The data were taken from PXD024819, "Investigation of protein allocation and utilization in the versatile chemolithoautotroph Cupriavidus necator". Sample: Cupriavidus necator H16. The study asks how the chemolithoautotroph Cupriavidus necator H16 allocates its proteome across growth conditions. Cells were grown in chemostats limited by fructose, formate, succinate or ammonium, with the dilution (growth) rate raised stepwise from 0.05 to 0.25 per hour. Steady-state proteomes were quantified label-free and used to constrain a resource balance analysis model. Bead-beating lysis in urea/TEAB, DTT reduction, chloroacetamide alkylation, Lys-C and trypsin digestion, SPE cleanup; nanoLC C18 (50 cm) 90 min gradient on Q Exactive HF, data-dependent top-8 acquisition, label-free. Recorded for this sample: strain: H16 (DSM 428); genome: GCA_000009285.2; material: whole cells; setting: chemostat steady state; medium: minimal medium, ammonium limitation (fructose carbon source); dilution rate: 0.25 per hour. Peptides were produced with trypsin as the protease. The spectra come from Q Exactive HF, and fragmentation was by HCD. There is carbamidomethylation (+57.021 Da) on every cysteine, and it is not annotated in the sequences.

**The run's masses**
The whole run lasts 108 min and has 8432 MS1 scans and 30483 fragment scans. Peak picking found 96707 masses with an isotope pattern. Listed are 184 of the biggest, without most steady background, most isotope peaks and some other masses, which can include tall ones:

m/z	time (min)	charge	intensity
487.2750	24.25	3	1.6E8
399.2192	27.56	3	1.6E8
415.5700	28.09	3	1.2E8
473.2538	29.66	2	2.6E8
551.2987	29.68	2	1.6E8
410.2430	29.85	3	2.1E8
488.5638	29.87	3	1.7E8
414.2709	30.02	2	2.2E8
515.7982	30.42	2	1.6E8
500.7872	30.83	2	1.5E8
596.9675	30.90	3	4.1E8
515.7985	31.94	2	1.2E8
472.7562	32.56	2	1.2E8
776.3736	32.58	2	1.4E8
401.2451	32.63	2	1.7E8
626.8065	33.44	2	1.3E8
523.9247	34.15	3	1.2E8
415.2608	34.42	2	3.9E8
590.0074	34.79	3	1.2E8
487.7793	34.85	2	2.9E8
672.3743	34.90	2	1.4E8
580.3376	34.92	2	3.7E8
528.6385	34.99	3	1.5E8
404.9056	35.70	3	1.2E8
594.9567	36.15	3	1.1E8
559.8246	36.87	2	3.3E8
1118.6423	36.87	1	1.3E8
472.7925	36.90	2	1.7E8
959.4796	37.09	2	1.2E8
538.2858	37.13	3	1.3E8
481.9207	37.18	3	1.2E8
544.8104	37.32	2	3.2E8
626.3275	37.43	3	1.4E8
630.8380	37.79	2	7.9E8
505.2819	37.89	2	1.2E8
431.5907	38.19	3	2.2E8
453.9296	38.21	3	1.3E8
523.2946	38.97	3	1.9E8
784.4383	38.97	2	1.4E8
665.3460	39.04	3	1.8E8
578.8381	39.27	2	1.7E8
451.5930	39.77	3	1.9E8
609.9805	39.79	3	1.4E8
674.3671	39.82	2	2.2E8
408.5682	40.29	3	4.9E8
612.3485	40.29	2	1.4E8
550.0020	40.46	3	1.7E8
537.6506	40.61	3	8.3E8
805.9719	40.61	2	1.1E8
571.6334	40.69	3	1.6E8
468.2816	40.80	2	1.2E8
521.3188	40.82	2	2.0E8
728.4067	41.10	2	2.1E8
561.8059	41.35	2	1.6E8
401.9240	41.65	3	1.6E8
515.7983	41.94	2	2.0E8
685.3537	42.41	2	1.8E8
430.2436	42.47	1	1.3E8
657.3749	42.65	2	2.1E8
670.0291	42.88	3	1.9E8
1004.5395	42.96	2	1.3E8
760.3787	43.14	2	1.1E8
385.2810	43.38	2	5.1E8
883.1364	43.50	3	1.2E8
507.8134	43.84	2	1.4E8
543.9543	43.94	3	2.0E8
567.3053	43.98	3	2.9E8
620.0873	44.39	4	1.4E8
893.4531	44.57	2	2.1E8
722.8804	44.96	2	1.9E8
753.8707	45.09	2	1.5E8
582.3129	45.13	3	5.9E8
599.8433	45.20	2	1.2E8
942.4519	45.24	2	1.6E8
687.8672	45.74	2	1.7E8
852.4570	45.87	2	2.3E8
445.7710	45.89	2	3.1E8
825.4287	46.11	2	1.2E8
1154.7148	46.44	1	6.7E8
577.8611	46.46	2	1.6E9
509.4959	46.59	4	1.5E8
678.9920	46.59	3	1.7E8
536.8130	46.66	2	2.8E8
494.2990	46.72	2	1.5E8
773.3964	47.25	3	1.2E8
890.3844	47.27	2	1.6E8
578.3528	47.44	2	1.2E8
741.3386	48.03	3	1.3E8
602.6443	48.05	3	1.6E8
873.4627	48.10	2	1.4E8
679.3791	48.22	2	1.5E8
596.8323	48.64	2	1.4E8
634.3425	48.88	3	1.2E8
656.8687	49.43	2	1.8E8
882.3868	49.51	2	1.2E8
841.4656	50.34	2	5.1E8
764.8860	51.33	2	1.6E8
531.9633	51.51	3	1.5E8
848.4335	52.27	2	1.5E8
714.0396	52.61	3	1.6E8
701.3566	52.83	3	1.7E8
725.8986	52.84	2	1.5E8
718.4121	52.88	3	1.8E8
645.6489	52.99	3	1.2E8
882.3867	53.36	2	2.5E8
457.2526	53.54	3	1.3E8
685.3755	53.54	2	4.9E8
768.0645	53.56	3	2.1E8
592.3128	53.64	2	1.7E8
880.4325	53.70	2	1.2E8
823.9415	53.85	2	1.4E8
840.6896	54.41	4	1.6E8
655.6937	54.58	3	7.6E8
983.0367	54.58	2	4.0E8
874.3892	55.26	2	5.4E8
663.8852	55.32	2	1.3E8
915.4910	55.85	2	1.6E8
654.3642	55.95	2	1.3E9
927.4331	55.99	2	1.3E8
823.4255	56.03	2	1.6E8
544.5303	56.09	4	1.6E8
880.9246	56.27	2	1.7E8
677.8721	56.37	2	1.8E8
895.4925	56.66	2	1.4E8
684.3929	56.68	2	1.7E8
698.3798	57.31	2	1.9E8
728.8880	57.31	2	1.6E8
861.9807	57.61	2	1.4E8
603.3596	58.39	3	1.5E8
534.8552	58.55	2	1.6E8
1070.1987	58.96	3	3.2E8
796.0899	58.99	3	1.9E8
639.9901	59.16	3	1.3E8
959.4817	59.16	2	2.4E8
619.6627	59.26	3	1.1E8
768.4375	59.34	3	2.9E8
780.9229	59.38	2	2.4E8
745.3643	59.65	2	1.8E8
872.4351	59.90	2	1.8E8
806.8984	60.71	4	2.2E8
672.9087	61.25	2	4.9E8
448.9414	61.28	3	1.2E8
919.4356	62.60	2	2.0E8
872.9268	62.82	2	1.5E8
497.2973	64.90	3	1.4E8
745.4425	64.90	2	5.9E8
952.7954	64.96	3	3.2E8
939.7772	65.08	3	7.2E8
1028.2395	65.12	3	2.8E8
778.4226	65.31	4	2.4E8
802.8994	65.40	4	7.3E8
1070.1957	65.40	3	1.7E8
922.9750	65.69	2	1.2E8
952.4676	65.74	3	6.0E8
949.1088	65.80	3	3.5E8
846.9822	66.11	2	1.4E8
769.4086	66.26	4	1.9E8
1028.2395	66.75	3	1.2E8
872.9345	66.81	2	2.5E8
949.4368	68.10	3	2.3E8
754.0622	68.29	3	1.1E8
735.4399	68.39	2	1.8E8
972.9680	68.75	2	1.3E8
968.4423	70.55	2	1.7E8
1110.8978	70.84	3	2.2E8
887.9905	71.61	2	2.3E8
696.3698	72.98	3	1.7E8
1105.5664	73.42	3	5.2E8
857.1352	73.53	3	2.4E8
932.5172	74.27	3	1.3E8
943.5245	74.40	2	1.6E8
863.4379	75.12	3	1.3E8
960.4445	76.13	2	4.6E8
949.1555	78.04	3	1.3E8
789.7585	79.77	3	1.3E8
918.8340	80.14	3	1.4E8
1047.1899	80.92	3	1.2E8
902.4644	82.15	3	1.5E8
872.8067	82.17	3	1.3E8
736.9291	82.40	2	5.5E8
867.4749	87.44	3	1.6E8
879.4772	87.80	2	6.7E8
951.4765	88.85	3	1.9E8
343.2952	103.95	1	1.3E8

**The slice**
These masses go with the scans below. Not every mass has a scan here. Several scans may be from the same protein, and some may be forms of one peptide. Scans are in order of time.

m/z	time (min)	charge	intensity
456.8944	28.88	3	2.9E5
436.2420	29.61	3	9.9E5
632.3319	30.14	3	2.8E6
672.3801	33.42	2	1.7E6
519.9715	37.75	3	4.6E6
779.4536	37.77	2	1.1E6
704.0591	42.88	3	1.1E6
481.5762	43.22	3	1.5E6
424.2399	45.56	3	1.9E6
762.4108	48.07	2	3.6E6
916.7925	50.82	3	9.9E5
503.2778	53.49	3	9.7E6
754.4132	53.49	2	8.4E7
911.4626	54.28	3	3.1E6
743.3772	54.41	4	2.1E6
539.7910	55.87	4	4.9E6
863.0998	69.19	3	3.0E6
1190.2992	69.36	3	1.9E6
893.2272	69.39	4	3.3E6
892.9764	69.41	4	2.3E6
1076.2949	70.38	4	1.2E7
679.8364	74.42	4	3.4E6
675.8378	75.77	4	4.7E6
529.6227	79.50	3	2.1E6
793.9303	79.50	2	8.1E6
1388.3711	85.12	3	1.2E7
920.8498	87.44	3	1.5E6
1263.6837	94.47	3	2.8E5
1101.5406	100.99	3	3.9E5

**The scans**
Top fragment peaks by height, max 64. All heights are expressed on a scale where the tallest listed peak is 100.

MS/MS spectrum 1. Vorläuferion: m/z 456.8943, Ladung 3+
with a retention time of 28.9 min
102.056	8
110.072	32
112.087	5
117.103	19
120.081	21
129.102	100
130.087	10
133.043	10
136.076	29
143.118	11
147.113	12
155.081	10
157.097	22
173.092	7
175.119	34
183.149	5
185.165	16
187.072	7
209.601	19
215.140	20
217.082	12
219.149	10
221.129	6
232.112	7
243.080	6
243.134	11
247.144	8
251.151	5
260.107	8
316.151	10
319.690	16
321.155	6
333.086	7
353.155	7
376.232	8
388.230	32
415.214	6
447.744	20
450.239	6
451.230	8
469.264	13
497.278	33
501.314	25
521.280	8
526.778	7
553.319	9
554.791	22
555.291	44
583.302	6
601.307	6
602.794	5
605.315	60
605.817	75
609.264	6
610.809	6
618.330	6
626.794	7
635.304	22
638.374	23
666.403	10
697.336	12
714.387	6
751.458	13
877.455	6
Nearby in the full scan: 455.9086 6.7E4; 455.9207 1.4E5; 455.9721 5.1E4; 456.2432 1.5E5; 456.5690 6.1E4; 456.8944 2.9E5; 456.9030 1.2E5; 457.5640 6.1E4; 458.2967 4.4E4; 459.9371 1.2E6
ID: VCGDGELHLGGVR
Confidence: 0.99
Marked peaks: 555.291 -> y11++ | 175.119 -> y1+ | 110.072 -> imm. H | 388.230 -> y4+ | 501.314 -> y5+ | 638.374 -> y6+ | 635.304 -> y12++ | 319.690 -> y6++ | 469.264 -> y9++ | 751.458 -> y7+ | 133.043 -> imm. C(cam) | 260.107 -> b2+ | 102.056 -> imm. E | 376.232 -> y7++ | 626.794 -> y12-NH3++ | 232.112 -> a2+ | 526.778 -> y10++ | 333.086 -> int CGD | 112.087 -> imm. R-NH3

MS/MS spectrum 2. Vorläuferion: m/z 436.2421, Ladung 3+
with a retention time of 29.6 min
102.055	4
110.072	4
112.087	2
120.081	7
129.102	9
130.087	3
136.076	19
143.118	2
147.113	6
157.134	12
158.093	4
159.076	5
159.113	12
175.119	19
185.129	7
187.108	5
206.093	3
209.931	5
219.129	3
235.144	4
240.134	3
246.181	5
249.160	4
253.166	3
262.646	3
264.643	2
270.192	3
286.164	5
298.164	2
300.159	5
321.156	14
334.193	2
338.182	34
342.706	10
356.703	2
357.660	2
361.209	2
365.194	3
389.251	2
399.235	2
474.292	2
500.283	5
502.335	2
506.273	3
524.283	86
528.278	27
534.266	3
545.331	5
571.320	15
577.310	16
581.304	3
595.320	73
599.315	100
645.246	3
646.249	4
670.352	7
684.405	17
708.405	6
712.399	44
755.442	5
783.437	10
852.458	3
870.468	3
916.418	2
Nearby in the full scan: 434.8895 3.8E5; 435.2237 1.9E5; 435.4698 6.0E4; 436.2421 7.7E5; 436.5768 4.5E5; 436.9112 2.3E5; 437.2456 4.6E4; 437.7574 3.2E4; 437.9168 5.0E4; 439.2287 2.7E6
ID: LREEALASVYR
Confidence: 0.99
Marked peaks: 599.315 -> b5+ | 524.283 -> y4+ | 595.320 -> y5+ | 712.399 -> b6+ | 338.182 -> y2+ | 528.278 -> b4+ | 136.076 -> imm. Y | 175.119 -> y1+ | 684.405 -> a6+ | 577.310 -> y5-H2O+ | 571.320 -> a5+ | 321.156 -> y2-NH3+ | 159.113 -> int SV-CO | 157.134 -> int AL-CO | 783.437 -> b7+ | 185.129 -> int AL | 708.405 -> y6+ | 159.076 -> int AS | 187.108 -> int SV | 300.159 -> b5++ | 500.283 -> a4+ | 755.442 -> a7+ | 102.055 -> imm. E | 158.093 -> y1-NH3+ | 852.458 -> b8-H2O+ | 270.192 -> b2+ | 253.166 -> b2-NH3+ | 262.646 -> y4++ | 870.468 -> b8+ | 219.129 -> y3++ | 506.273 -> y4-H2O+ | 581.304 -> b5-H2O+ | 399.235 -> b3+ | 264.643 -> b4++ | 112.087 -> imm. R-NH3 | 298.164 -> y5++ | 356.703 -> b6++

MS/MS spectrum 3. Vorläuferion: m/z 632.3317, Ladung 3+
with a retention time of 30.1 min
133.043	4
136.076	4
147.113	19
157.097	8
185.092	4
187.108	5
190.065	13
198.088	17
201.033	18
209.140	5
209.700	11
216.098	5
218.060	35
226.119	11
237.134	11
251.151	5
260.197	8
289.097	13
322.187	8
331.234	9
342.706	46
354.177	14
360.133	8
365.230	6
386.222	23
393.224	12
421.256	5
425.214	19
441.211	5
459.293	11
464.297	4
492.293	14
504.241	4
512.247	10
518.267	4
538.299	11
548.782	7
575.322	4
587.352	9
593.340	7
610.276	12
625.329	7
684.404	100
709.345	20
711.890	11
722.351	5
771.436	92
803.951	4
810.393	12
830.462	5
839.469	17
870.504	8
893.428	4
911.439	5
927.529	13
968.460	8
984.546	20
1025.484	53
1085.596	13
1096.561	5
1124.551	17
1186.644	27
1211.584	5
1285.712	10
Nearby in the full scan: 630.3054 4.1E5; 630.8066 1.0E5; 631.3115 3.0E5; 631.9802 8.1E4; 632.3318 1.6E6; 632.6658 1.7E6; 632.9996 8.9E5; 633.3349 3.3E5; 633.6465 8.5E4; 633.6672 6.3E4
ID: GCAAIHVTTGGVSPQQAIK
Confidence: 0.99
Marked peaks: 684.404 -> y6+ | 771.436 -> y7+ | 1025.484 -> b11+ | 342.706 -> y6++ | 218.060 -> b2+ | 1186.644 -> y12+ | 386.222 -> y7++ | 984.546 -> y10+ | 709.345 -> b7+ | 425.214 -> int PQQA | 147.113 -> y1+ | 198.088 -> int TGG-H2O | 1124.551 -> b12+ | 839.469 -> y17++ | 354.177 -> int PQQ | 1085.596 -> y11+ | 289.097 -> b3+ | 190.065 -> a2+ | 927.529 -> y9+ | 610.276 -> b6+ | 393.224 -> int AAIH | 810.393 -> b8+ | 711.890 -> y14++ | 226.119 -> int PQ | 459.293 -> y4+ | 538.299 -> int PQQAI | 237.134 -> int HV | 1285.712 -> y13+ | 331.234 -> y3+ | 587.352 -> y5+ | 322.187 -> int AIH | 870.504 -> y8+ | 157.097 -> int GV | 360.133 -> b4+ | 260.197 -> y2+ | 968.460 -> b10+ | 421.256 -> int AIHV | 911.439 -> b9+ | 187.108 -> int VS | 830.462 -> y17-H2O++ | 216.098 -> int TGG | 251.151 -> int IH | 209.140 -> int HV-CO | 1096.561 -> a12+ | 1211.584 -> b13+ | 441.211 -> int SPQQ | 893.428 -> b9-H2O+ | 803.951 -> y16++ | 185.092 -> int SP | 504.241 -> b11-H2O++ | 133.043 -> imm. C(cam)

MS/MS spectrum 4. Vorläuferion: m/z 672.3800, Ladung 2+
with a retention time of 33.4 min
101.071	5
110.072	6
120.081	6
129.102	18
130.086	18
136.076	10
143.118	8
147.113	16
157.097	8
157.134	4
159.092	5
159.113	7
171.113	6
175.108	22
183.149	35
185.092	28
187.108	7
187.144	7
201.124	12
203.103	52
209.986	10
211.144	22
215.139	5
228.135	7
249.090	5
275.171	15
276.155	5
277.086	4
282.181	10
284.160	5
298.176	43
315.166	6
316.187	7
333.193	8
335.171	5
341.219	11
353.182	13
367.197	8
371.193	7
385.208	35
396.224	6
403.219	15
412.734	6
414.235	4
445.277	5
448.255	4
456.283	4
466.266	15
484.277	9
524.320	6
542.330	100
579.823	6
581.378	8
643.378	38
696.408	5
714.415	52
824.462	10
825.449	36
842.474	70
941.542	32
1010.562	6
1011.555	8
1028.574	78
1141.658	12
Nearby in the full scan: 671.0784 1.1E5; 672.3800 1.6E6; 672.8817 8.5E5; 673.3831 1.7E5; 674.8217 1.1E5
ID: TTISVQATPGLGAK
Confidence: 0.99
Marked peaks: 542.330 -> y6+ | 1028.574 -> y11+ | 842.474 -> y9+ | 714.415 -> y8+ | 203.103 -> b2+ | 298.176 -> b3-H2O+ | 643.378 -> y7+ | 825.449 -> y9-NH3+ | 385.208 -> b4-H2O+ | 941.542 -> y10+ | 185.092 -> b2-H2O+ | 175.108 -> a2+ | 130.086 -> y1-NH3+ | 129.102 -> y1-H2O+ | 147.113 -> y1+ | 403.219 -> b4+ | 275.171 -> y3+ | 1141.658 -> y12+ | 201.124 -> y2-NH3+ | 824.462 -> y9-H2O+ | 484.277 -> b5-H2O+ | 143.118 -> int GL-CO | 1011.555 -> y11-NH3+ | 316.187 -> b3+ | 228.135 -> int VQ | 187.108 -> int SV | 159.113 -> int SV-CO | 187.144 -> int TI-CO | 1010.562 -> y11-H2O+ | 171.113 -> int GL | 412.734 -> y9-H2O++ | 315.166 -> int SVQ | 396.224 -> int PGLGA | 101.071 -> imm. Q | 445.277 -> y5+ | 696.408 -> y8-H2O+ | 215.139 -> int TI

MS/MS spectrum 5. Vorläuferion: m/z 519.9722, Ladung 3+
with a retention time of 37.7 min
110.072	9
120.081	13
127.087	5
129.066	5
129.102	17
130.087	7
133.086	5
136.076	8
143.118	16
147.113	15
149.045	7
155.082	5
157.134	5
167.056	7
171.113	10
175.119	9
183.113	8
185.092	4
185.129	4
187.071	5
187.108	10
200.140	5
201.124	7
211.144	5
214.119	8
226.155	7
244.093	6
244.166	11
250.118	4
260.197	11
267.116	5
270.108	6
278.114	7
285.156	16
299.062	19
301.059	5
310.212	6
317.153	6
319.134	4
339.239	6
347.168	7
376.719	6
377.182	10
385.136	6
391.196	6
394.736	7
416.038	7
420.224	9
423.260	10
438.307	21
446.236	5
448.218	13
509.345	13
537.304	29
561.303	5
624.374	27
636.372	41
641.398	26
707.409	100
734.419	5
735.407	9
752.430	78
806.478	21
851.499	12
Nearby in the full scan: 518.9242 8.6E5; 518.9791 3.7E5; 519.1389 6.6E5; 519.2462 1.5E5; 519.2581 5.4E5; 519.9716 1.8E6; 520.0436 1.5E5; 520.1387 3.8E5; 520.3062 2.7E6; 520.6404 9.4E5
ID: KPLVADQVAVNYLK
Confidence: 0.99
Marked peaks: 707.409 -> y6+ | 752.430 -> b7+ | 636.372 -> y5+ | 537.304 -> y4+ | 624.374 -> b6+ | 438.307 -> b4+ | 806.478 -> y7+ | 129.102 -> y1-H2O+ | 285.156 -> int AVN | 143.118 -> int VA-CO | 147.113 -> y1+ | 509.345 -> b5+ | 448.218 -> int AVNY | 851.499 -> b8+ | 260.197 -> y2+ | 423.260 -> y3+ | 377.182 -> int VNY | 171.113 -> int VA | 735.407 -> b7-NH3+ | 136.076 -> imm. Y | 214.119 -> int VN | 278.114 -> int NY | 226.155 -> b2+ | 130.087 -> y1-NH3+ | 244.093 -> int DQ | 391.196 -> int NYL | 339.239 -> b3+ | 310.212 -> int PLV | 376.719 -> b7++ | 187.071 -> int AD | 734.419 -> b7-H2O+ | 211.144 -> b4-NH3++ | 250.118 -> int NY-CO

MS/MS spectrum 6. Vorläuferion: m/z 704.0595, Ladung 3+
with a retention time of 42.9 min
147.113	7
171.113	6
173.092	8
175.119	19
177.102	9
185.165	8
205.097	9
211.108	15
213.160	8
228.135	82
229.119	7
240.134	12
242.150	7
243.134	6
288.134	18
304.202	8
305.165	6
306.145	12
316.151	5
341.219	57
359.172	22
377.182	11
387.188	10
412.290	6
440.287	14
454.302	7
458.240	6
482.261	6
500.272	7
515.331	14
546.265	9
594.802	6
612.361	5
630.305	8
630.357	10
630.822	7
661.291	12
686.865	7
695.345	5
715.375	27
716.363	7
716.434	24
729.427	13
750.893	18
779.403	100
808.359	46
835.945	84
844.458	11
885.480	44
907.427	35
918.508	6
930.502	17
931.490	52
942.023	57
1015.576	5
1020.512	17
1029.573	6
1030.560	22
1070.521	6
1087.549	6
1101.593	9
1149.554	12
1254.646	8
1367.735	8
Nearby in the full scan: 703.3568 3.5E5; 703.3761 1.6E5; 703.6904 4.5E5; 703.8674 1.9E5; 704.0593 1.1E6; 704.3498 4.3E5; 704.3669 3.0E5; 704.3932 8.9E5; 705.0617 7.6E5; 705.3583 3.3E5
ID: VQLVLGAGIATPSGVATRDER
Confidence: 0.99
Marked peaks: 779.403 -> y16++ | 835.945 -> y17++ | 228.135 -> b2+ | 942.023 -> y19++ | 341.219 -> b3+ | 885.480 -> y18++ | 715.375 -> y14++ | 175.119 -> y1+ | 750.893 -> y15++ | 211.108 -> b2-NH3+ | 440.287 -> b4+ | 185.165 -> int LV-CO | 213.160 -> int LV | 173.092 -> int AT | 454.302 -> int QLVL | 686.865 -> y13++ | 242.150 -> int QL | 1070.521 -> y10-NH3+ | 171.113 -> int LG | 412.290 -> a4+ | 594.802 -> y11++ | 1087.549 -> y10+
Likely also present: ASVELVFDNAEGR (2+), giving 387.188 -> b4+ | 500.272 -> b5+ | 546.265 -> y5+ | 661.291 -> y6+ | 808.359 -> y7+ | 907.427 -> y8+ | 1020.512 -> y9+ | 1149.554 -> y10+

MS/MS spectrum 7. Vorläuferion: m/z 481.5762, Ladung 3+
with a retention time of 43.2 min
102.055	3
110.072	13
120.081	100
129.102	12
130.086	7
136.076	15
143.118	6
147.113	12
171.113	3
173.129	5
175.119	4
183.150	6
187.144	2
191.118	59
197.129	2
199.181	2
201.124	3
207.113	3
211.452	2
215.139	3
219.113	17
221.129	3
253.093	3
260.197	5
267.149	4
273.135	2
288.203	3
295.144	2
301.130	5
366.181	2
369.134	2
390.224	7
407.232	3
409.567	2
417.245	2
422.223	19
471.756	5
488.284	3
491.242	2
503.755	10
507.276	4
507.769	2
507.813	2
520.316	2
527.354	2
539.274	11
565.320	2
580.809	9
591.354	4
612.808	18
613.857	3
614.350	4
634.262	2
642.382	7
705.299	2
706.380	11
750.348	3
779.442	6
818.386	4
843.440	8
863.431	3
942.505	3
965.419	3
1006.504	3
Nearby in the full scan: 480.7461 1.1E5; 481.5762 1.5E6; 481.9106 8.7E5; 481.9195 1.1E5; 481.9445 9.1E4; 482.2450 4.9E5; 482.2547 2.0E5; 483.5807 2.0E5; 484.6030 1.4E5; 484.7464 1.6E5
ID: AFFAYHDALM[+15.9949]LK
Confidence: 0.99
Marked peaks: 120.081 -> imm. F | 191.118 -> a2+ | 422.223 -> y7++ | 612.808 -> y10++ | 219.113 -> b2+ | 136.076 -> imm. Y | 110.072 -> imm. H | 147.113 -> y1+ | 129.102 -> y1-H2O+ | 706.380 -> y6+ | 539.274 -> y9++ | 503.755 -> y8++ | 580.809 -> y10-CH4SO++ | 843.440 -> y7+ | 390.224 -> y7-CH4SO++ | 642.382 -> y6-CH4SO+ | 130.086 -> y1-NH3+ | 779.442 -> y7-CH4SO+ | 260.197 -> y2+ | 301.130 -> int YH | 471.756 -> y8-CH4SO++ | 267.149 -> int FF-CO | 591.354 -> y5+ | 507.276 -> y9-CH4SO++ | 942.505 -> y8-CH4SO+ | 407.232 -> y3+ | 1006.504 -> y8+ | 253.093 -> int HD | 527.354 -> y5-CH4SO+ | 366.181 -> b3+ | 295.144 -> int FF | 273.135 -> int YH-CO | 520.316 -> y4+

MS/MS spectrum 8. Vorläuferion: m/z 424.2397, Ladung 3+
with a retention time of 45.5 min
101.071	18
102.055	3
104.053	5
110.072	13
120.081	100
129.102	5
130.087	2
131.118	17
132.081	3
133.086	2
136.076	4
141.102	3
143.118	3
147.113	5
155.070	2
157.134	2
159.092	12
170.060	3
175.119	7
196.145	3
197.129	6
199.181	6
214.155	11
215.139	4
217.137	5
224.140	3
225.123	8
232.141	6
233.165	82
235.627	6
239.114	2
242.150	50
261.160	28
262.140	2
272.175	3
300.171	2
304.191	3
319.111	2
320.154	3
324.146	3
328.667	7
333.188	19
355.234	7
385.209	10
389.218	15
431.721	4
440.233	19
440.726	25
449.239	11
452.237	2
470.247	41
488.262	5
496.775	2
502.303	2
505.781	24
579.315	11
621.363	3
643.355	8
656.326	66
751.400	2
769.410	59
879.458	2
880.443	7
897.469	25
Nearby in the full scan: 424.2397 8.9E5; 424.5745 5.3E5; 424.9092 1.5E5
ID: IFLQIWHTGR
Confidence: 0.95
Marked peaks: 120.081 -> imm. F | 233.165 -> a2+ | 656.326 -> y5+ | 769.410 -> y6+ | 242.150 -> int LQ | 470.247 -> y4+ | 261.160 -> b2+ | 440.726 -> y7-NH3++ | 897.469 -> y7+ | 505.781 -> y8++ | 440.233 -> y7-H2O++ | 333.188 -> y3+ | 101.071 -> imm. Q | 389.218 -> int FLQ | 110.072 -> imm. H | 159.092 -> imm. W | 214.155 -> int LQ-CO | 579.315 -> y9++ | 449.239 -> y7++ | 385.209 -> y6++ | 328.667 -> y5++ | 880.443 -> y7-NH3+ | 175.119 -> y1+ | 355.234 -> int LQI | 232.141 -> y2+ | 235.627 -> y4++ | 324.146 -> int WH | 272.175 -> int IW-CO | 320.154 -> y5-NH3++ | 300.171 -> int IW | 879.458 -> y7-H2O+ | 751.400 -> y6-H2O+ | 496.775 -> y8-H2O++ | 452.237 -> y4-H2O+ | 502.303 -> b4+ | 239.114 -> int HT

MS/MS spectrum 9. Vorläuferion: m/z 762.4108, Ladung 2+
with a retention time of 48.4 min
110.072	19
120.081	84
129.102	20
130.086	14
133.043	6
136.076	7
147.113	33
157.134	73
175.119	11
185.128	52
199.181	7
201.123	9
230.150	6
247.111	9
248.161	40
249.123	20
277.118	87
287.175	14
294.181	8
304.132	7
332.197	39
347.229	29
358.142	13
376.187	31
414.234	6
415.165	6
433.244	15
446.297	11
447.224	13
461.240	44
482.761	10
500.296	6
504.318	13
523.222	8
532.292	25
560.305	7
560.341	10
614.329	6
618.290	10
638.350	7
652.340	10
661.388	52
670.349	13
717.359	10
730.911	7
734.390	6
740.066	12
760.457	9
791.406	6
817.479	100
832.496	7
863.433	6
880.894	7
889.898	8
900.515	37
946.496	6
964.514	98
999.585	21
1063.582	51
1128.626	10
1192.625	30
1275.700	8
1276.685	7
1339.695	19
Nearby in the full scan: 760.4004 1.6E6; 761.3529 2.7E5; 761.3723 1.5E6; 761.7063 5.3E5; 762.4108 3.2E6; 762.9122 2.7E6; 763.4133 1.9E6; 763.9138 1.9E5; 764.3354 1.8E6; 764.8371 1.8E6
ID: AIFEVM[+15.9949]GVTNVVTK
Confidence: 0.99
Marked peaks: 817.479 -> y8+ | 964.514 -> y9+ | 277.118 -> int FE | 120.081 -> imm. F | 157.134 -> a2+ | 661.388 -> y6+ | 185.128 -> b2+ | 1063.582 -> y10+ | 461.240 -> b4+ | 248.161 -> y2+ | 332.197 -> b3+ | 900.515 -> y9-CH4SO+ | 147.113 -> y1+ | 376.187 -> int FEV | 1192.625 -> y11+ | 347.229 -> y3+ | 532.292 -> y10++ | 999.585 -> y10-CH4SO+ | 129.102 -> y1-H2O+ | 249.123 -> int FE-CO | 1339.695 -> y12+ | 433.244 -> a4+ | 130.086 -> y1-NH3+ | 670.349 -> y12++ | 446.297 -> y4+ | 1128.626 -> y11-CH4SO+ | 560.341 -> y5+ | 482.761 -> y9++ | 201.123 -> int VT | 760.457 -> y7+ | 247.111 -> int VM[+15.9949] | 1275.700 -> y12-CH4SO+ | 523.222 -> int FEVM[+15.9949] | 638.350 -> y12-CH4SO++ | 304.132 -> int VM[+15.9949]G | 560.305 -> b5+ | 230.150 -> y2-H2O+ | 946.496 -> y9-H2O+ | 414.234 -> int VTNV | 500.296 -> y10-CH4SO++ | 863.433 -> b8+

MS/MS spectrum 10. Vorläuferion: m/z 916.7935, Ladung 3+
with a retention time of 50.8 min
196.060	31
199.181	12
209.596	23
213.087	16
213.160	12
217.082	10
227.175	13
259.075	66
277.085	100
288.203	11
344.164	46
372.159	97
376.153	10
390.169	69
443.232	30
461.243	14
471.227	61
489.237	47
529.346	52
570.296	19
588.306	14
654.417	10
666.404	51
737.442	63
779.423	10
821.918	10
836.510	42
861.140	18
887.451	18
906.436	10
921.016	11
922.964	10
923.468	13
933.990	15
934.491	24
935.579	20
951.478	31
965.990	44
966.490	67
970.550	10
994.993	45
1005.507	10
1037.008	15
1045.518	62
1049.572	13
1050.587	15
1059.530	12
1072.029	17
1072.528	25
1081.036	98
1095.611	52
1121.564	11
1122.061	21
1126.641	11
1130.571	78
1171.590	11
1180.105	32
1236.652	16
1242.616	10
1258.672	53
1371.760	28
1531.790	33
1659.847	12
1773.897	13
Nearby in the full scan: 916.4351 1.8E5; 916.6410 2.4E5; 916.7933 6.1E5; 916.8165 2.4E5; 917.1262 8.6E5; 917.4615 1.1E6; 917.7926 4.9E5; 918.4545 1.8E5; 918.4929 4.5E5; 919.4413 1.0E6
ID: EM[+15.9949]IVVATSGANQCLYCVVAHGAILR
Confidence: 0.99
Marked peaks: 277.085 -> b2+ | 1081.036 -> y20++ | 372.159 -> b3-H2O+ | 1130.571 -> y21++ | 390.169 -> b3+ | 259.075 -> b2-H2O+ | 737.442 -> y7+ | 1045.518 -> y19++ | 471.227 -> b4-H2O+ | 1258.672 -> y11+ | 529.346 -> y5+ | 1095.611 -> y10+ | 666.404 -> y6+ | 489.237 -> b4+ | 994.993 -> y18++ | 836.510 -> y8+ | 1531.790 -> y13+ | 1180.105 -> y22++ | 951.478 -> y17++ | 1371.760 -> y12+ | 1072.528 -> y20-NH3++ | 1122.061 -> y21-NH3++ | 935.579 -> y9+ | 570.296 -> b5-H2O+ | 887.451 -> y15++ | 1072.029 -> y20-H2O++ | 213.087 -> b2-CH4SO+ | 1236.652 -> y23++ | 1037.008 -> y19-NH3++ | 588.306 -> b5+ | 461.243 -> a4+ | 923.468 -> y16++ isotope | 227.175 -> int IL | 1773.897 -> y15+ | 199.181 -> int IL-CO | 213.160 -> int IV | 1659.847 -> y14+ | 288.203 -> y2+ | 1121.564 -> y21-H2O++ | 1171.590 -> y22-NH3++ | 922.964 -> y16++ | 821.918 -> y14-NH3++

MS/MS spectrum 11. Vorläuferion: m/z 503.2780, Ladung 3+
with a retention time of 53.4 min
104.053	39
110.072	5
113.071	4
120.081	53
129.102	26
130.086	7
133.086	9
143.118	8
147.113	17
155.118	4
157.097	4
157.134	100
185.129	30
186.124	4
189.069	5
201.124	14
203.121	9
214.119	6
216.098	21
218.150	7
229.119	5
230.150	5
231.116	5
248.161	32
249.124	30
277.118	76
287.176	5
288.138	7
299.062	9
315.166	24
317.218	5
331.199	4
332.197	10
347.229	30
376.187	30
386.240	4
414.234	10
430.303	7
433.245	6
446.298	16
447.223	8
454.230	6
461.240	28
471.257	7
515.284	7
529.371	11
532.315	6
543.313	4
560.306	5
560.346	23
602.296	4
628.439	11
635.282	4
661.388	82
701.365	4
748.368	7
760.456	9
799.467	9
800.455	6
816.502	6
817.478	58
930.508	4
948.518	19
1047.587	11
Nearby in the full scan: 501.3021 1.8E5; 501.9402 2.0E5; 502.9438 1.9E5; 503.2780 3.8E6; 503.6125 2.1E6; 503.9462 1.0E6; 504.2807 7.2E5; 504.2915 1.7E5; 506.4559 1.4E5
Relative to scan 9, this peptide measures about 15.99 Da lighter. Shared peaks include scan 9's y1+, y2+, y3+, y4+, y5+, y6+, y7+ and y8+. Shifted by that mass: scan 9's y9+ to 948.518, y10+ to 1047.587.
ID: AIFEVMGVTNVVTK
Confidence: 0.99
Marked peaks: 157.134 -> a2+ | 661.388 -> y6+ | 277.118 -> int FE | 817.478 -> y8+ | 120.081 -> imm. F | 104.053 -> imm. M | 248.161 -> y2+ | 185.129 -> b2+ | 249.124 -> int FE-CO | 347.229 -> y3+ | 376.187 -> int FEV | 461.240 -> b4+ | 129.102 -> y1-H2O+ | 315.166 -> int VTN | 560.346 -> y5+ | 216.098 -> int TN | 948.518 -> y9+ | 147.113 -> y1+ | 446.298 -> y4+ | 201.124 -> int VT | 1047.587 -> y10+ | 332.197 -> b3+ | 414.234 -> int VTNV | 203.121 -> int VM-CO | 760.456 -> y7+ | 799.467 -> y8-H2O+ | 288.138 -> int VMG | 130.086 -> y1-NH3+ | 748.368 -> b7+ | 433.245 -> a4+ | 800.455 -> y8-NH3+ | 214.119 -> int NV | 532.315 -> a5+ | 229.119 -> int EV | 230.150 -> y2-H2O+ | 560.306 -> b5+ | 231.116 -> int VM | 189.069 -> int MG | 930.508 -> y9-H2O+ | 331.199 -> y6++ | 157.097 -> int GV | 186.124 -> int NV-CO | 543.313 -> y5-NH3+

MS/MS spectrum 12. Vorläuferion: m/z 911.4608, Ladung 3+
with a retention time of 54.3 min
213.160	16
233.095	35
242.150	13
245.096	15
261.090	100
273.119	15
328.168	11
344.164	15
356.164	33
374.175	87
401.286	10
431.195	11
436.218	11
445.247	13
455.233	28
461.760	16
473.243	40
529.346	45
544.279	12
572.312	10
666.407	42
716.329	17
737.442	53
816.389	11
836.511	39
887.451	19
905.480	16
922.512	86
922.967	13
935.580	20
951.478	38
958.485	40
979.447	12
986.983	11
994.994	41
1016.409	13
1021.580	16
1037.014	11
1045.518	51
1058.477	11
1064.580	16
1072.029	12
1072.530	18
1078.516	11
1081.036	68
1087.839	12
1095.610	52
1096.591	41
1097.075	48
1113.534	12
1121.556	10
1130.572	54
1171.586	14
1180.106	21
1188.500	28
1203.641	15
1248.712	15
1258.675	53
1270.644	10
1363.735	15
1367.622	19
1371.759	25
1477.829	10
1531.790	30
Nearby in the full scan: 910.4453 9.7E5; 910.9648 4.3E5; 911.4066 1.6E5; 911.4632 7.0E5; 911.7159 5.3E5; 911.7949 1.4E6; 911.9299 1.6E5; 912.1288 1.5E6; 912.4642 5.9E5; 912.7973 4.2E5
Against scan 10, this peptide measures about 16.00 Da lighter. The peaks in common include that scan's y15++, y16++, y17++, y18++, y19++, y20++, y21++ and y22++. Moved by the same mass: scan 10's b2+ to 261.090, b3+ to 374.175, b4+ to 473.243, b5+ to 572.312.
ID: EMIVVATSGANQCLYCVVAHGAILR
Confidence: 0.99
Marked peaks: 261.090 -> b2+ | 374.175 -> b3+ | 1081.036 -> y20++ | 1130.572 -> y21++ | 737.442 -> y7+ | 1258.675 -> y11+ | 1095.610 -> y10+ | 1045.518 -> y19++ | 529.346 -> y5+ | 666.407 -> y6+ | 994.994 -> y18++ | 473.243 -> b4+ | 836.511 -> y8+ | 951.478 -> y17++ | 233.095 -> a2+ | 356.164 -> b3-H2O+ | 1531.790 -> y13+ | 455.233 -> b4-H2O+ | 1371.759 -> y12+ | 1180.106 -> y22++ | 935.580 -> y9+ | 887.451 -> y15++ | 1072.530 -> y20-NH3++ | 213.160 -> int IV | 1171.586 -> y22-NH3++ | 445.247 -> a4+ | 242.150 -> int GAI | 922.967 -> y16++ | 1072.029 -> y20-H2O++ | 1037.014 -> y19-NH3++ | 1121.556 -> y21-H2O++ | 401.286 -> y3+ | 572.312 -> b5+

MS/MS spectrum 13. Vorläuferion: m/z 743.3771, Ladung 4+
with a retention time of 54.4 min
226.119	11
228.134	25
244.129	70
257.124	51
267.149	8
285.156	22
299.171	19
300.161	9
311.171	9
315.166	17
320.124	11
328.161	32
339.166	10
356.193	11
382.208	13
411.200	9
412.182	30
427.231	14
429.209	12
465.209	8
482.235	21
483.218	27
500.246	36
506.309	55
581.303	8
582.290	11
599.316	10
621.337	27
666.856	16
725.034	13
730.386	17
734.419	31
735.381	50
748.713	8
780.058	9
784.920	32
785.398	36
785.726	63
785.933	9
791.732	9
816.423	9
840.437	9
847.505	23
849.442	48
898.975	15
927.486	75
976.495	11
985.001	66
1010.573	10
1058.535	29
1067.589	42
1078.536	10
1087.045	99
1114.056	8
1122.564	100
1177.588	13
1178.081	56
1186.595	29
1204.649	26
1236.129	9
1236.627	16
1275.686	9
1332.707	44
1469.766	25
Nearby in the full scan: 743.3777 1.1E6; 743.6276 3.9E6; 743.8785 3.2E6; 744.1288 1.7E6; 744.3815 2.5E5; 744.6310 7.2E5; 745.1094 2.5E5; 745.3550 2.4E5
ID: TAAANAVQAGFDGVEVHGAHGYLLDAFLR
Confidence: 0.99
Marked peaks: 1122.564 -> y21++ | 1087.045 -> y20++ | 927.486 -> y17++ | 244.129 -> b3+ | 985.001 -> y18++ | 1178.081 -> y22-NH3++ | 506.309 -> y4+ | 257.124 -> int AAN | 735.381 -> y13++ | 849.442 -> y15++ | 1332.707 -> y12+ | 1067.589 -> y9+ | 500.246 -> b6+ | 328.161 -> int AAAN | 784.920 -> y14++ | 734.419 -> y6+ | 412.182 -> b5-NH3+ | 1058.535 -> y19++ | 1186.595 -> y22++ | 483.218 -> b6-NH3+ | 621.337 -> y5+ | 1204.649 -> y10+ | 1469.766 -> y13+ | 228.134 -> int VQ | 847.505 -> y7+ | 285.156 -> int NAV | 482.235 -> b6-H2O+ | 299.171 -> int AVQ | 315.166 -> b4+ | 666.856 -> y12++ | 1236.627 -> y23++ isotope | 898.975 -> y16++ | 725.034 -> y20+++ | 1177.588 -> y22-H2O++ | 429.209 -> b5+ | 582.290 -> b7-NH3+ | 320.124 -> int GFD | 976.495 -> y18-NH3++ | 356.193 -> int ANAV | 226.119 -> b3-H2O+ | 1010.573 -> y8+ | 599.316 -> b7+ | 1078.536 -> y20-NH3++ | 1275.686 -> y11+ | 311.171 -> y5++ | 411.200 -> b5-H2O+ | 1236.129 -> y23++ | 840.437 -> y15-H2O++ | 748.713 -> y21+++ | 581.303 -> b7-H2O+ | 1114.056 -> y21-NH3++

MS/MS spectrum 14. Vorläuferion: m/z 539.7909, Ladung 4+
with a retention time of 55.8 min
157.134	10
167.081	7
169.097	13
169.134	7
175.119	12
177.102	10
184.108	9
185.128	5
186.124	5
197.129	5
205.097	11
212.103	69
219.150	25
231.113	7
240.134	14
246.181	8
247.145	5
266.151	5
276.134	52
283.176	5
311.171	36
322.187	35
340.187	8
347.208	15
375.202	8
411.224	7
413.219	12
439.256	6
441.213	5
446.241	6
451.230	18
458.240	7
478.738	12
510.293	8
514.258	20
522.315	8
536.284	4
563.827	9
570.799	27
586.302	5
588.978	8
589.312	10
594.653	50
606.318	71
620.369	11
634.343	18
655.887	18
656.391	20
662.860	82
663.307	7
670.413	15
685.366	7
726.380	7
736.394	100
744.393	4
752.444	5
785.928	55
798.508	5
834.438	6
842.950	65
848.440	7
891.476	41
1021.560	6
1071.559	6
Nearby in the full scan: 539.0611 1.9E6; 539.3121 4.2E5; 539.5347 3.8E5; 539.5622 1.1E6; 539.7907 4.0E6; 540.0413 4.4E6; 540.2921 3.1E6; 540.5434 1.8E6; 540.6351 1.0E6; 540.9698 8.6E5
ID: AGFVPNVFLALAHRPDEFR
Confidence: 0.99
Marked peaks: 736.394 -> y12++ | 662.860 -> y11++ | 606.318 -> y10++ | 212.103 -> int PN | 842.950 -> y14++ | 785.928 -> y13++ | 276.134 -> b3+ | 594.653 -> y15+++ | 891.476 -> y15++ | 311.171 -> int VPN | 322.187 -> y2+ | 570.799 -> y9++ | 219.150 -> int FV-CO | 514.258 -> y8++ | 451.230 -> y3+ | 347.208 -> a4+ | 175.119 -> y1+ | 478.738 -> y7++ | 205.097 -> int GF | 157.134 -> int LA-CO | 177.102 -> int GF-CO | 184.108 -> int PN-CO | 375.202 -> b4+ | 663.307 -> y5+ | 458.240 -> int FVPN | 685.366 -> b7+ | 169.134 -> int VP-CO | 834.438 -> y14-NH3++ | 185.128 -> int LA | 197.129 -> int VP | 247.145 -> int FV | 586.302 -> b6+

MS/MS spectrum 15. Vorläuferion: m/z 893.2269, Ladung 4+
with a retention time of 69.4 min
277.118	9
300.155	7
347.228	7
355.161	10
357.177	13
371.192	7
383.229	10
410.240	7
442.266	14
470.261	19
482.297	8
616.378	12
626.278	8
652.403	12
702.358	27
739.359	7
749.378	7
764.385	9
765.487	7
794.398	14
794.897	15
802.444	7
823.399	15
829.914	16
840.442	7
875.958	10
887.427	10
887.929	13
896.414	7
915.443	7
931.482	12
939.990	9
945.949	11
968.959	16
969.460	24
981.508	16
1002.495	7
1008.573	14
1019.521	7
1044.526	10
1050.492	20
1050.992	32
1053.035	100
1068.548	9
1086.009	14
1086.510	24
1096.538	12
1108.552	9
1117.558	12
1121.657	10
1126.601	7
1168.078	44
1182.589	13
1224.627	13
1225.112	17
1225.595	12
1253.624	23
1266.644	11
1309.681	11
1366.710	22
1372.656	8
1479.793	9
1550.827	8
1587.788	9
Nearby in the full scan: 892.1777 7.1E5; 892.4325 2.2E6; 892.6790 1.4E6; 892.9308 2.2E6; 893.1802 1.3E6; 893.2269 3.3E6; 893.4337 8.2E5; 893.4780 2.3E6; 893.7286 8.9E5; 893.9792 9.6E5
ID: AEVGLPTIAVGLITEPEQAEAIIANHEADAVSLAR isolated at M+1
Confidence: 0.99
Marked peaks: 1053.035 -> y20++ | 1168.078 -> y22++ | 702.358 -> y20+++ | 1253.624 -> y12+ | 1366.710 -> y13+ | 470.261 -> b5+ | 442.266 -> a5+ | 1008.573 -> b11+ | 1182.589 -> y11+ | 1224.627 -> y23++ | 357.177 -> b4+ | 1117.558 -> y21++ | 931.482 -> y9+ | 616.378 -> y6+ | 1309.681 -> y25++ | 383.229 -> int PTIA | 1121.657 -> b12+ | 1044.526 -> y20-NH3++ | 875.958 -> y17++ | 355.161 -> int PEQ | 1108.552 -> y21-H2O++ | 939.990 -> y18++ | 1479.793 -> y14+ | 1068.548 -> y10+ | 482.297 -> int PTIAV | 626.278 -> int PEQAEA | 1550.827 -> y15+ | 300.155 -> b3+ | 840.442 -> y16++ | 802.444 -> y8+

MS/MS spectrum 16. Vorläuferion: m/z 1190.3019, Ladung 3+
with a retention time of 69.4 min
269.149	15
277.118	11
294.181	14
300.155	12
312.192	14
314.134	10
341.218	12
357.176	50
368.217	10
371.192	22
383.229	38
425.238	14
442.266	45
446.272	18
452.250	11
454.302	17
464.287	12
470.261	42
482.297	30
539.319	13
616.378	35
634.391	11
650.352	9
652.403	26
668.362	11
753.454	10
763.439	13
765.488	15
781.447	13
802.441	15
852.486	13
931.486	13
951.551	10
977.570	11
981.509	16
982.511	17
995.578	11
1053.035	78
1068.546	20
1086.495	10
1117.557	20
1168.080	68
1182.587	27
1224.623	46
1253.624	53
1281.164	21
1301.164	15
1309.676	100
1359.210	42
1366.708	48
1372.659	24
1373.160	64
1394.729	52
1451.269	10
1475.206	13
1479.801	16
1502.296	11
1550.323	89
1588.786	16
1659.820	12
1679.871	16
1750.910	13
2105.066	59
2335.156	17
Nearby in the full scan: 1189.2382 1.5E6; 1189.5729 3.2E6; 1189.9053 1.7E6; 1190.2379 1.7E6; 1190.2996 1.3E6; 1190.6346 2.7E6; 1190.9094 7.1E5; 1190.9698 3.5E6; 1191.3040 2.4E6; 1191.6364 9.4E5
ID: AEVGLPTIAVGLITEPEQAEAIIANHEADAVSLAR
Confidence: 0.99
Marked peaks: 1309.676 -> y25++ | 1550.323 -> y30++ | 1053.035 -> y20++ | 1168.080 -> y22++ | 2105.066 -> y20+ | 1253.624 -> y12+ | 1394.729 -> y27++ | 357.176 -> b4+ | 1366.708 -> y13+ | 1224.623 -> y23++ | 442.266 -> a5+ | 470.261 -> b5+ | 1359.210 -> y26++ | 383.229 -> int PTIA | 616.378 -> y6+ | 482.297 -> int PTIAV | 1182.587 -> y11+ | 1281.164 -> y24++ | 1117.557 -> y21++ | 1068.546 -> y10+ | 446.272 -> y4+ | 2335.156 -> y22+ | 1479.801 -> y14+ | 1679.871 -> y16+ | 1301.164 -> y25-NH3++ | 802.441 -> y8+ | 294.181 -> int LPT-H2O | 312.192 -> int LPT | 1750.910 -> y17+ | 781.447 -> b8+ | 931.486 -> y9+ | 763.439 -> b8-H2O+ | 539.319 -> int PTIAVG | 852.486 -> b9+ | 341.218 -> int IAVG | 300.155 -> b3+ | 452.250 -> b5-H2O+ | 668.362 -> b7+ | 753.454 -> a8+ | 951.551 -> b10+ | 1451.269 -> y28++ | 650.352 -> b7-H2O+

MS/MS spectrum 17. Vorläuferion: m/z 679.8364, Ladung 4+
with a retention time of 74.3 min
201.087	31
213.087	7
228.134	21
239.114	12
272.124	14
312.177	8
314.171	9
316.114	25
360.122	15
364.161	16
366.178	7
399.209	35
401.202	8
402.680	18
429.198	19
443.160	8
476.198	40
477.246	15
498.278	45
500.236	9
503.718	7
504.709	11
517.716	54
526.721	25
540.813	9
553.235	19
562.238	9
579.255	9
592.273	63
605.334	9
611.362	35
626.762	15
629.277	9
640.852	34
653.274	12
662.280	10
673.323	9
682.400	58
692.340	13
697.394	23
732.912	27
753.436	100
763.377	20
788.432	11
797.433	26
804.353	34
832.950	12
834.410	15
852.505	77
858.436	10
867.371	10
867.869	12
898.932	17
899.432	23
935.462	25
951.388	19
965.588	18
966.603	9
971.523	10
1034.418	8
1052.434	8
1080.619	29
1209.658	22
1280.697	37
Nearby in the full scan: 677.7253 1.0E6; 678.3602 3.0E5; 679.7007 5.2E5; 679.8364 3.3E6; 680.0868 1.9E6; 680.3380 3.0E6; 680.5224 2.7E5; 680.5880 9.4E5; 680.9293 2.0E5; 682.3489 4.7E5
ID: PEHIDPDM[+15.9949]TAEAIAEDIVAAIVSHR
Confidence: 0.99
Marked peaks: 753.436 -> y7+ | 852.505 -> y8+ | 592.273 -> b5+ | 682.400 -> y6+ | 517.716 -> b9-H2O++ | 498.278 -> y4+ | 476.198 -> b8++ | 1280.697 -> y12+ | 611.362 -> y5+ | 399.209 -> y3+ | 804.353 -> b7+ | 640.852 -> y12++ | 201.087 -> int AE | 1080.619 -> y10+ | 732.912 -> y14++ | 797.433 -> y15++ | 526.721 -> b9++ | 316.114 -> int AED | 697.394 -> y13++ | 1209.658 -> y11+ | 429.198 -> int IAED | 951.388 -> b8+ | 553.235 -> b10-H2O++ | 402.680 -> b7++ | 965.588 -> y9+ | 364.161 -> b3+ | 477.246 -> b4+ | 360.122 -> int PDM[+15.9949] | 626.762 -> b11++ | 272.124 -> int AEA | 832.950 -> y16++ | 653.274 -> b12-H2O++ | 867.869 -> b16-H2O++ isotope | 788.432 -> y15-H2O++ | 867.371 -> b16-H2O++ | 662.280 -> b12++ | 314.171 -> int EAI | 562.238 -> b10++ | 605.334 -> y11++ | 540.813 -> y10++ | 1052.434 -> b9+ | 312.177 -> y2+ | 1034.418 -> b9-H2O+ | 366.178 -> int HID | 213.087 -> int DP

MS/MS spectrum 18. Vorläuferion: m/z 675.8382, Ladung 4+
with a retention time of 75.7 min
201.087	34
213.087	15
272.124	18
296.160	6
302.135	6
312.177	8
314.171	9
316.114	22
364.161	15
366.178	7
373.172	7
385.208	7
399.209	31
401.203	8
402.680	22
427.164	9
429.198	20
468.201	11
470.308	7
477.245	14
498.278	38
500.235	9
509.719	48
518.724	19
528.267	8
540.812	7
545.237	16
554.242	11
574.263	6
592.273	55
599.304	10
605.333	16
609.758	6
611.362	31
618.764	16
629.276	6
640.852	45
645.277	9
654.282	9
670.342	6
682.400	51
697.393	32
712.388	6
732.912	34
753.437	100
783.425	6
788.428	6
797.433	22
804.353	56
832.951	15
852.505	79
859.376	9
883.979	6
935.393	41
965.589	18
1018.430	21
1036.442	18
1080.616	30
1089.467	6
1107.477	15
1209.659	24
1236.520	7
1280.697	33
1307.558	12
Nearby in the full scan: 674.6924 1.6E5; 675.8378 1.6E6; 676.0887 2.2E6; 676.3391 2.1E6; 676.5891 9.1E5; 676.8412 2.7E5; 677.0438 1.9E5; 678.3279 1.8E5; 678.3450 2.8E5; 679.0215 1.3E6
Compared with scan 17, the neutral mass is about 15.99 Da lighter. The peaks in common include scan 17's y11+, y11++, y12+, y12++, y13++, y14++, y15++ and y16++. Shifted by that mass, divided by the ion's charge: scan 17's b8+ to 935.393, b8++ to 468.201, b9+ to 1036.442, b9++ to 518.724, b10++ to 554.242.
ID: PEHIDPDMTAEAIAEDIVAAIVSHR
Confidence: 0.99
Marked peaks: 753.437 -> y7+ | 852.505 -> y8+ | 804.353 -> b7+ | 592.273 -> b5+ | 682.400 -> y6+ | 509.719 -> b9-H2O++ | 640.852 -> y12++ | 935.393 -> b8+ | 498.278 -> y4+ | 732.912 -> y14++ | 201.087 -> int AE | 1280.697 -> y12+ | 697.393 -> y13++ | 399.209 -> y3+ | 611.362 -> y5+ | 1080.616 -> y10+ | 1209.659 -> y11+ | 797.433 -> y15++ | 402.680 -> b7++ | 316.114 -> int AED | 1018.430 -> b9-H2O+ | 429.198 -> int IAED | 518.724 -> b9++ | 1036.442 -> b9+ | 965.589 -> y9+ | 272.124 -> int AEA | 605.333 -> y11++ | 545.237 -> b10-H2O++ | 618.764 -> b11++ | 832.951 -> y16++ | 213.087 -> int DP | 1107.477 -> b10+ | 364.161 -> b3+ | 477.245 -> b4+ | 1307.558 -> b12+ | 468.201 -> b8++ | 554.242 -> b10++ | 314.171 -> int EAI | 654.282 -> b12++ | 645.277 -> b12-H2O++ | 859.376 -> b16-H2O++ | 312.177 -> y2+ | 366.178 -> int HID | 385.208 -> int AEAI | 540.812 -> y10++ | 1236.520 -> b11+ | 373.172 -> int TAEA | 609.758 -> b11-H2O++ | 302.135 -> int TAE | 788.428 -> y15-H2O++ | 296.160 -> int EAI-H2O | 574.263 -> b5-H2O+ | 1089.467 -> b10-H2O+

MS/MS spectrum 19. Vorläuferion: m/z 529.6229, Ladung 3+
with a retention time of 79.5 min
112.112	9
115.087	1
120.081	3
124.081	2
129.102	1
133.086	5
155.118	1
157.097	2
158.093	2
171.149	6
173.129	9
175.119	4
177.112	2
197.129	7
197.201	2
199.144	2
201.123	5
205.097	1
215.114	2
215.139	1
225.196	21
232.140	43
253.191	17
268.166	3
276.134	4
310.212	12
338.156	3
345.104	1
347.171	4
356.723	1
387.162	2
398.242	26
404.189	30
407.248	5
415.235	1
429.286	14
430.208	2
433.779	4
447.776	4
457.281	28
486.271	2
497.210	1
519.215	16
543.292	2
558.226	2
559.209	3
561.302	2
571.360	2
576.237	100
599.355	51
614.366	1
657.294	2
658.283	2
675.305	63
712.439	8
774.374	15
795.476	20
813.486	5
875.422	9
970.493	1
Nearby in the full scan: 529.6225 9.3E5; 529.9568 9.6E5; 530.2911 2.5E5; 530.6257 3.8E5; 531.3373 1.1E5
ID: [+26.0157]-ILGFAALTVVGDGDGR
Confidence: 0.90
Marked peaks: 576.237 -> y6+ | 675.305 -> y7+ | 599.355 -> b6+ | 232.140 -> y2+ | 404.189 -> y4+ | 457.281 -> b4+ | 225.196 -> a2+ | 795.476 -> b8-H2O+ | 253.191 -> b2+ | 519.215 -> y5+ | 774.374 -> y8+ | 429.286 -> a4+ | 310.212 -> b3+ | 173.129 -> int TV-CO | 112.112 -> a1+ | 875.422 -> y9+ | 712.439 -> b7+ | 197.129 -> int LT-H2O | 171.149 -> int VV-CO | 201.123 -> int TV | 813.486 -> b8+ | 175.119 -> y1+ | 276.134 -> int GFA | 347.171 -> y3+ | 338.156 -> y7++ | 120.081 -> imm. F | 559.209 -> y6-NH3+ | 158.093 -> y1-NH3+ | 571.360 -> a6+ | 215.114 -> y2-NH3+ | 199.144 -> int VV | 558.226 -> y6-H2O+ | 157.097 -> int VG | 658.283 -> y7-NH3+ | 657.294 -> y7-H2O+ | 387.162 -> y4-NH3+ | 345.104 -> int GDGD | 205.097 -> int GF | 970.493 -> y10-H2O+ | 129.102 -> int VG-CO | 215.139 -> int LT

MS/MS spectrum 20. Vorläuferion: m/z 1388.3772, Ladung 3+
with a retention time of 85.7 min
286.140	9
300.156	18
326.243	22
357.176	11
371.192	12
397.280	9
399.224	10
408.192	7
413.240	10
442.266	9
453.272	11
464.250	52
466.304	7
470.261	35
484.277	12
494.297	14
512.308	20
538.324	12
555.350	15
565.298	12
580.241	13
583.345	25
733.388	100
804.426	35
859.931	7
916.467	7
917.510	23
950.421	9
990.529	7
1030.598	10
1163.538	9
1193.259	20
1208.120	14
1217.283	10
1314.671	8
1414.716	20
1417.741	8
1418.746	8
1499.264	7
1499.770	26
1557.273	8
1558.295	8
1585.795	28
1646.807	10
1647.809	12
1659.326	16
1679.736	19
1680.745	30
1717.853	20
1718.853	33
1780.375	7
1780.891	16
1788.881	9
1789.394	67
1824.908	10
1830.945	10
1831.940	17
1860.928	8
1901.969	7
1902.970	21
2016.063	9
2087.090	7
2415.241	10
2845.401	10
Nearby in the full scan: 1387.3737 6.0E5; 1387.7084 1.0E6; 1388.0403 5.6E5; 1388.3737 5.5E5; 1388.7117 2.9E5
ID: LPEGKPAANGEVALAAVDQALLELMPN[+0.9840]TSWDLLDAMLQR isolated at M+1
Confidence: 0.25
Not ruled out: LPEGKPAANGEVALAAVDQALLELMPNTSWDLLDAMLQ[+0.9840]R isolated at M+1 (0.05); none of these (0.70)
Marked peaks for the leading candidate: 1902.970 -> b20+ | 1831.940 -> b19+ | 399.224 -> y3-NH3+ | 2016.063 -> b21+ | 1418.746 -> b15+ | 916.467 -> b19++

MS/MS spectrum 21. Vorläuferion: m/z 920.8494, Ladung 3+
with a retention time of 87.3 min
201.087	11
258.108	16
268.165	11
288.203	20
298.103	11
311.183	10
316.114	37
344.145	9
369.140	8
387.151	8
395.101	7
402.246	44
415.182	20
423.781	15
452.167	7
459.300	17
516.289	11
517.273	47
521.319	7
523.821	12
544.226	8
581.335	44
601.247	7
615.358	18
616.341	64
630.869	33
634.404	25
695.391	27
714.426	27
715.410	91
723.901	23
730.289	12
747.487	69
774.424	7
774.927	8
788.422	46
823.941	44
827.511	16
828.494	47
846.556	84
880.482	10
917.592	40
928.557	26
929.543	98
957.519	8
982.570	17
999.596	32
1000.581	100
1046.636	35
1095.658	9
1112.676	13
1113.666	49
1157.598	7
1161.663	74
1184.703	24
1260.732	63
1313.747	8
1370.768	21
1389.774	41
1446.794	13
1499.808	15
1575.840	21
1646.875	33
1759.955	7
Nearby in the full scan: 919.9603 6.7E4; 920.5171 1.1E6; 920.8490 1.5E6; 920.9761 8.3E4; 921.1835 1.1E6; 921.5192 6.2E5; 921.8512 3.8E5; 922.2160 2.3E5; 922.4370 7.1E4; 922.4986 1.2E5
ID: unknown

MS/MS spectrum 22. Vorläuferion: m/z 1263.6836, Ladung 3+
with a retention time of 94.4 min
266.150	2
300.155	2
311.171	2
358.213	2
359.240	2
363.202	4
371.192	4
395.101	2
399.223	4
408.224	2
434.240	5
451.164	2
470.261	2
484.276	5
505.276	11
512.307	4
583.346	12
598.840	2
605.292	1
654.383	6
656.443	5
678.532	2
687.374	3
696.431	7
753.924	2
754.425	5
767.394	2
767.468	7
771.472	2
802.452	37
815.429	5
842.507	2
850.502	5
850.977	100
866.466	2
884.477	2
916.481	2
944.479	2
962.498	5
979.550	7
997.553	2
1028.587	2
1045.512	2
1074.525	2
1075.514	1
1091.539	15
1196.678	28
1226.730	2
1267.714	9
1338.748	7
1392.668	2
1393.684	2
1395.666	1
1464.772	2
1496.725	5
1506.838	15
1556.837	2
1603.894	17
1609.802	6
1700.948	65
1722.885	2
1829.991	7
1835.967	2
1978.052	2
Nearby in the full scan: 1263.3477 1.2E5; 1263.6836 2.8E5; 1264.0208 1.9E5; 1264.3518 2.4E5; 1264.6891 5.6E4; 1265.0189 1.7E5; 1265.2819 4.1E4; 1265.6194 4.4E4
ID: none found

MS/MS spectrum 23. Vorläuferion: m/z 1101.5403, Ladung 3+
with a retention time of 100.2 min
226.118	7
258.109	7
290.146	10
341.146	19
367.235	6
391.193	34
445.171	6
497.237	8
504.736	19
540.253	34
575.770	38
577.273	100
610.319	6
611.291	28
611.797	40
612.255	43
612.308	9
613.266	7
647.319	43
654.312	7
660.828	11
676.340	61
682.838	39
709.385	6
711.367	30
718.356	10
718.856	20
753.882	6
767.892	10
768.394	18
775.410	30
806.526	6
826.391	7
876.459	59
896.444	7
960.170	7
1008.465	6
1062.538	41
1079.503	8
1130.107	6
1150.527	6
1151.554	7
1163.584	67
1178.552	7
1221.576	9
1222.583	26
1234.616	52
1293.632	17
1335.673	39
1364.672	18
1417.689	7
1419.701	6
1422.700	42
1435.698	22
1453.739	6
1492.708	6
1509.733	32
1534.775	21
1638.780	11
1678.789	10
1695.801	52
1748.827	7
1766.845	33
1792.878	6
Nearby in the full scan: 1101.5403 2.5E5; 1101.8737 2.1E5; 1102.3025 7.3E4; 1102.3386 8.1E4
ID: unassigned

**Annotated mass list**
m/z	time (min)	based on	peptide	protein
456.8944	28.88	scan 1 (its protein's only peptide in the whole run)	VCGDGELHLGGVR	2-aminoethylphosphonate ABC transporter ATP-binding protein (Q0JZU1) (rests on one peptide)
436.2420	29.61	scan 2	LREEALASVYR	GntR family transcriptional regulator (Q0K5S2)
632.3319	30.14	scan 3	GCAAIHVTTGGVSPQQAIK	NADH:flavin oxidoreductase / NADH oxidase family (Q0K241)
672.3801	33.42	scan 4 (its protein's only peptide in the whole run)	TTISVQATPGLGAK	(S)-ureidoglycine aminohydrolase (Q0JYD5) (rests on one peptide)
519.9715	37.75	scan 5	KPLVADQVAVNYLK	Alkylhydroperoxidase (Q0KD69)
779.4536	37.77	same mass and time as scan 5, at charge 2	KPLVADQVAVNYLK	Alkylhydroperoxidase (Q0KD69)
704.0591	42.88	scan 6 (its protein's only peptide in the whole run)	VQLVLGAGIATPSGVATRDER	Alpha-2-macroglobulin (Q0K5I8) (rests on one peptide)
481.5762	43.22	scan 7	AFFAYHDALM[+15.9949]LK	Alkylhydroperoxidase (Q0KD69)
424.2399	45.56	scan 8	IFLQIWHTGR	Alkene reductase (Q0KB25)
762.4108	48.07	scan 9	AIFEVM[+15.9949]GVTNVVTK	rpsE
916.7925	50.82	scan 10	EM[+15.9949]IVVATSGANQCLYCVVAHGAILR	Alkylhydroperoxidase (Q0KD69)
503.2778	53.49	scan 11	AIFEVMGVTNVVTK	rpsE
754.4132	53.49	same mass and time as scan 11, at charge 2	AIFEVMGVTNVVTK	rpsE
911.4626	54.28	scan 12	EMIVVATSGANQCLYCVVAHGAILR	Alkylhydroperoxidase (Q0KD69)
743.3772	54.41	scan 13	TAAANAVQAGFDGVEVHGAHGYLLDAFLR	Alkene reductase (Q0KB25)
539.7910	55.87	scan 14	AGFVPNVFLALAHRPDEFR	Alkylhydroperoxidase (Q0KD69)
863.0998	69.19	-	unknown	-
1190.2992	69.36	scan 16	AEVGLPTIAVGLITEPEQAEAIIANHEADAVSLAR	NADH:flavin oxidoreductase / NADH oxidase family (Q0K241)
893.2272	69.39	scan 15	AEVGLPTIAVGLITEPEQAEAIIANHEADAVSLAR isolated at M+1	NADH:flavin oxidoreductase / NADH oxidase family (Q0K241)
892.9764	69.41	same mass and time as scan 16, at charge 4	AEVGLPTIAVGLITEPEQAEAIIANHEADAVSLAR	NADH:flavin oxidoreductase / NADH oxidase family (Q0K241)
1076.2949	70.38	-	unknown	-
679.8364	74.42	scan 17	PEHIDPDM[+15.9949]TAEAIAEDIVAAIVSHR	GntR family transcriptional regulator (Q0K5S2)
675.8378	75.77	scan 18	PEHIDPDMTAEAIAEDIVAAIVSHR	GntR family transcriptional regulator (Q0K5S2)
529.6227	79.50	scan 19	[+26.0157]-ILGFAALTVVGDGDGR	rpsE
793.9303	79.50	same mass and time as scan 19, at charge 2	[+26.0157]-ILGFAALTVVGDGDGR	rpsE
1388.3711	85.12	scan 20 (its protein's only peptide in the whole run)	LPEGKPAANGEVALAAVDQALLELMPN[+0.9840]TSWDLLDAMLQR isolated at M+1 (only a guess)	Alpha-2-macroglobulin (Q0K5I8), if the peptide is right (rests on one peptide)
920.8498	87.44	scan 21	unknown	-
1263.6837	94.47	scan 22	unknown	-
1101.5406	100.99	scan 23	unknown	-

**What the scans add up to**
- Scans 2, 17 and 18: 2 peptides of GntR family transcriptional regulator (H16_A3591, Q0K5S2). These scans cover residues 2-26 and 33-43 of its 230 residues.
- Scans 3, 15 and 16: 2 peptides of NADH:flavin oxidoreductase / NADH oxidase family (H16_B1142, Q0K241). These scans cover residues 258-276 and 291-325 of its 371 residues.
- Scans 5, 7, 10, 12 and 14: 4 peptides of Alkylhydroperoxidase (H16_A0906, Q0KD69). These scans cover residues 34-64, 74-98 and 103-116 of its 196 residues.
- Scans 8 and 13: 2 peptides of Alkene reductase (H16_A1667, Q0KB25). These scans cover residues 104-113 and 168-196 of its 369 residues.
- Scans 9, 11 and 19: 2 peptides of Small ribosomal subunit protein uS5 (rpsE, Q0K636). These scans cover residues 36-51 and 119-132 of its 172 residues.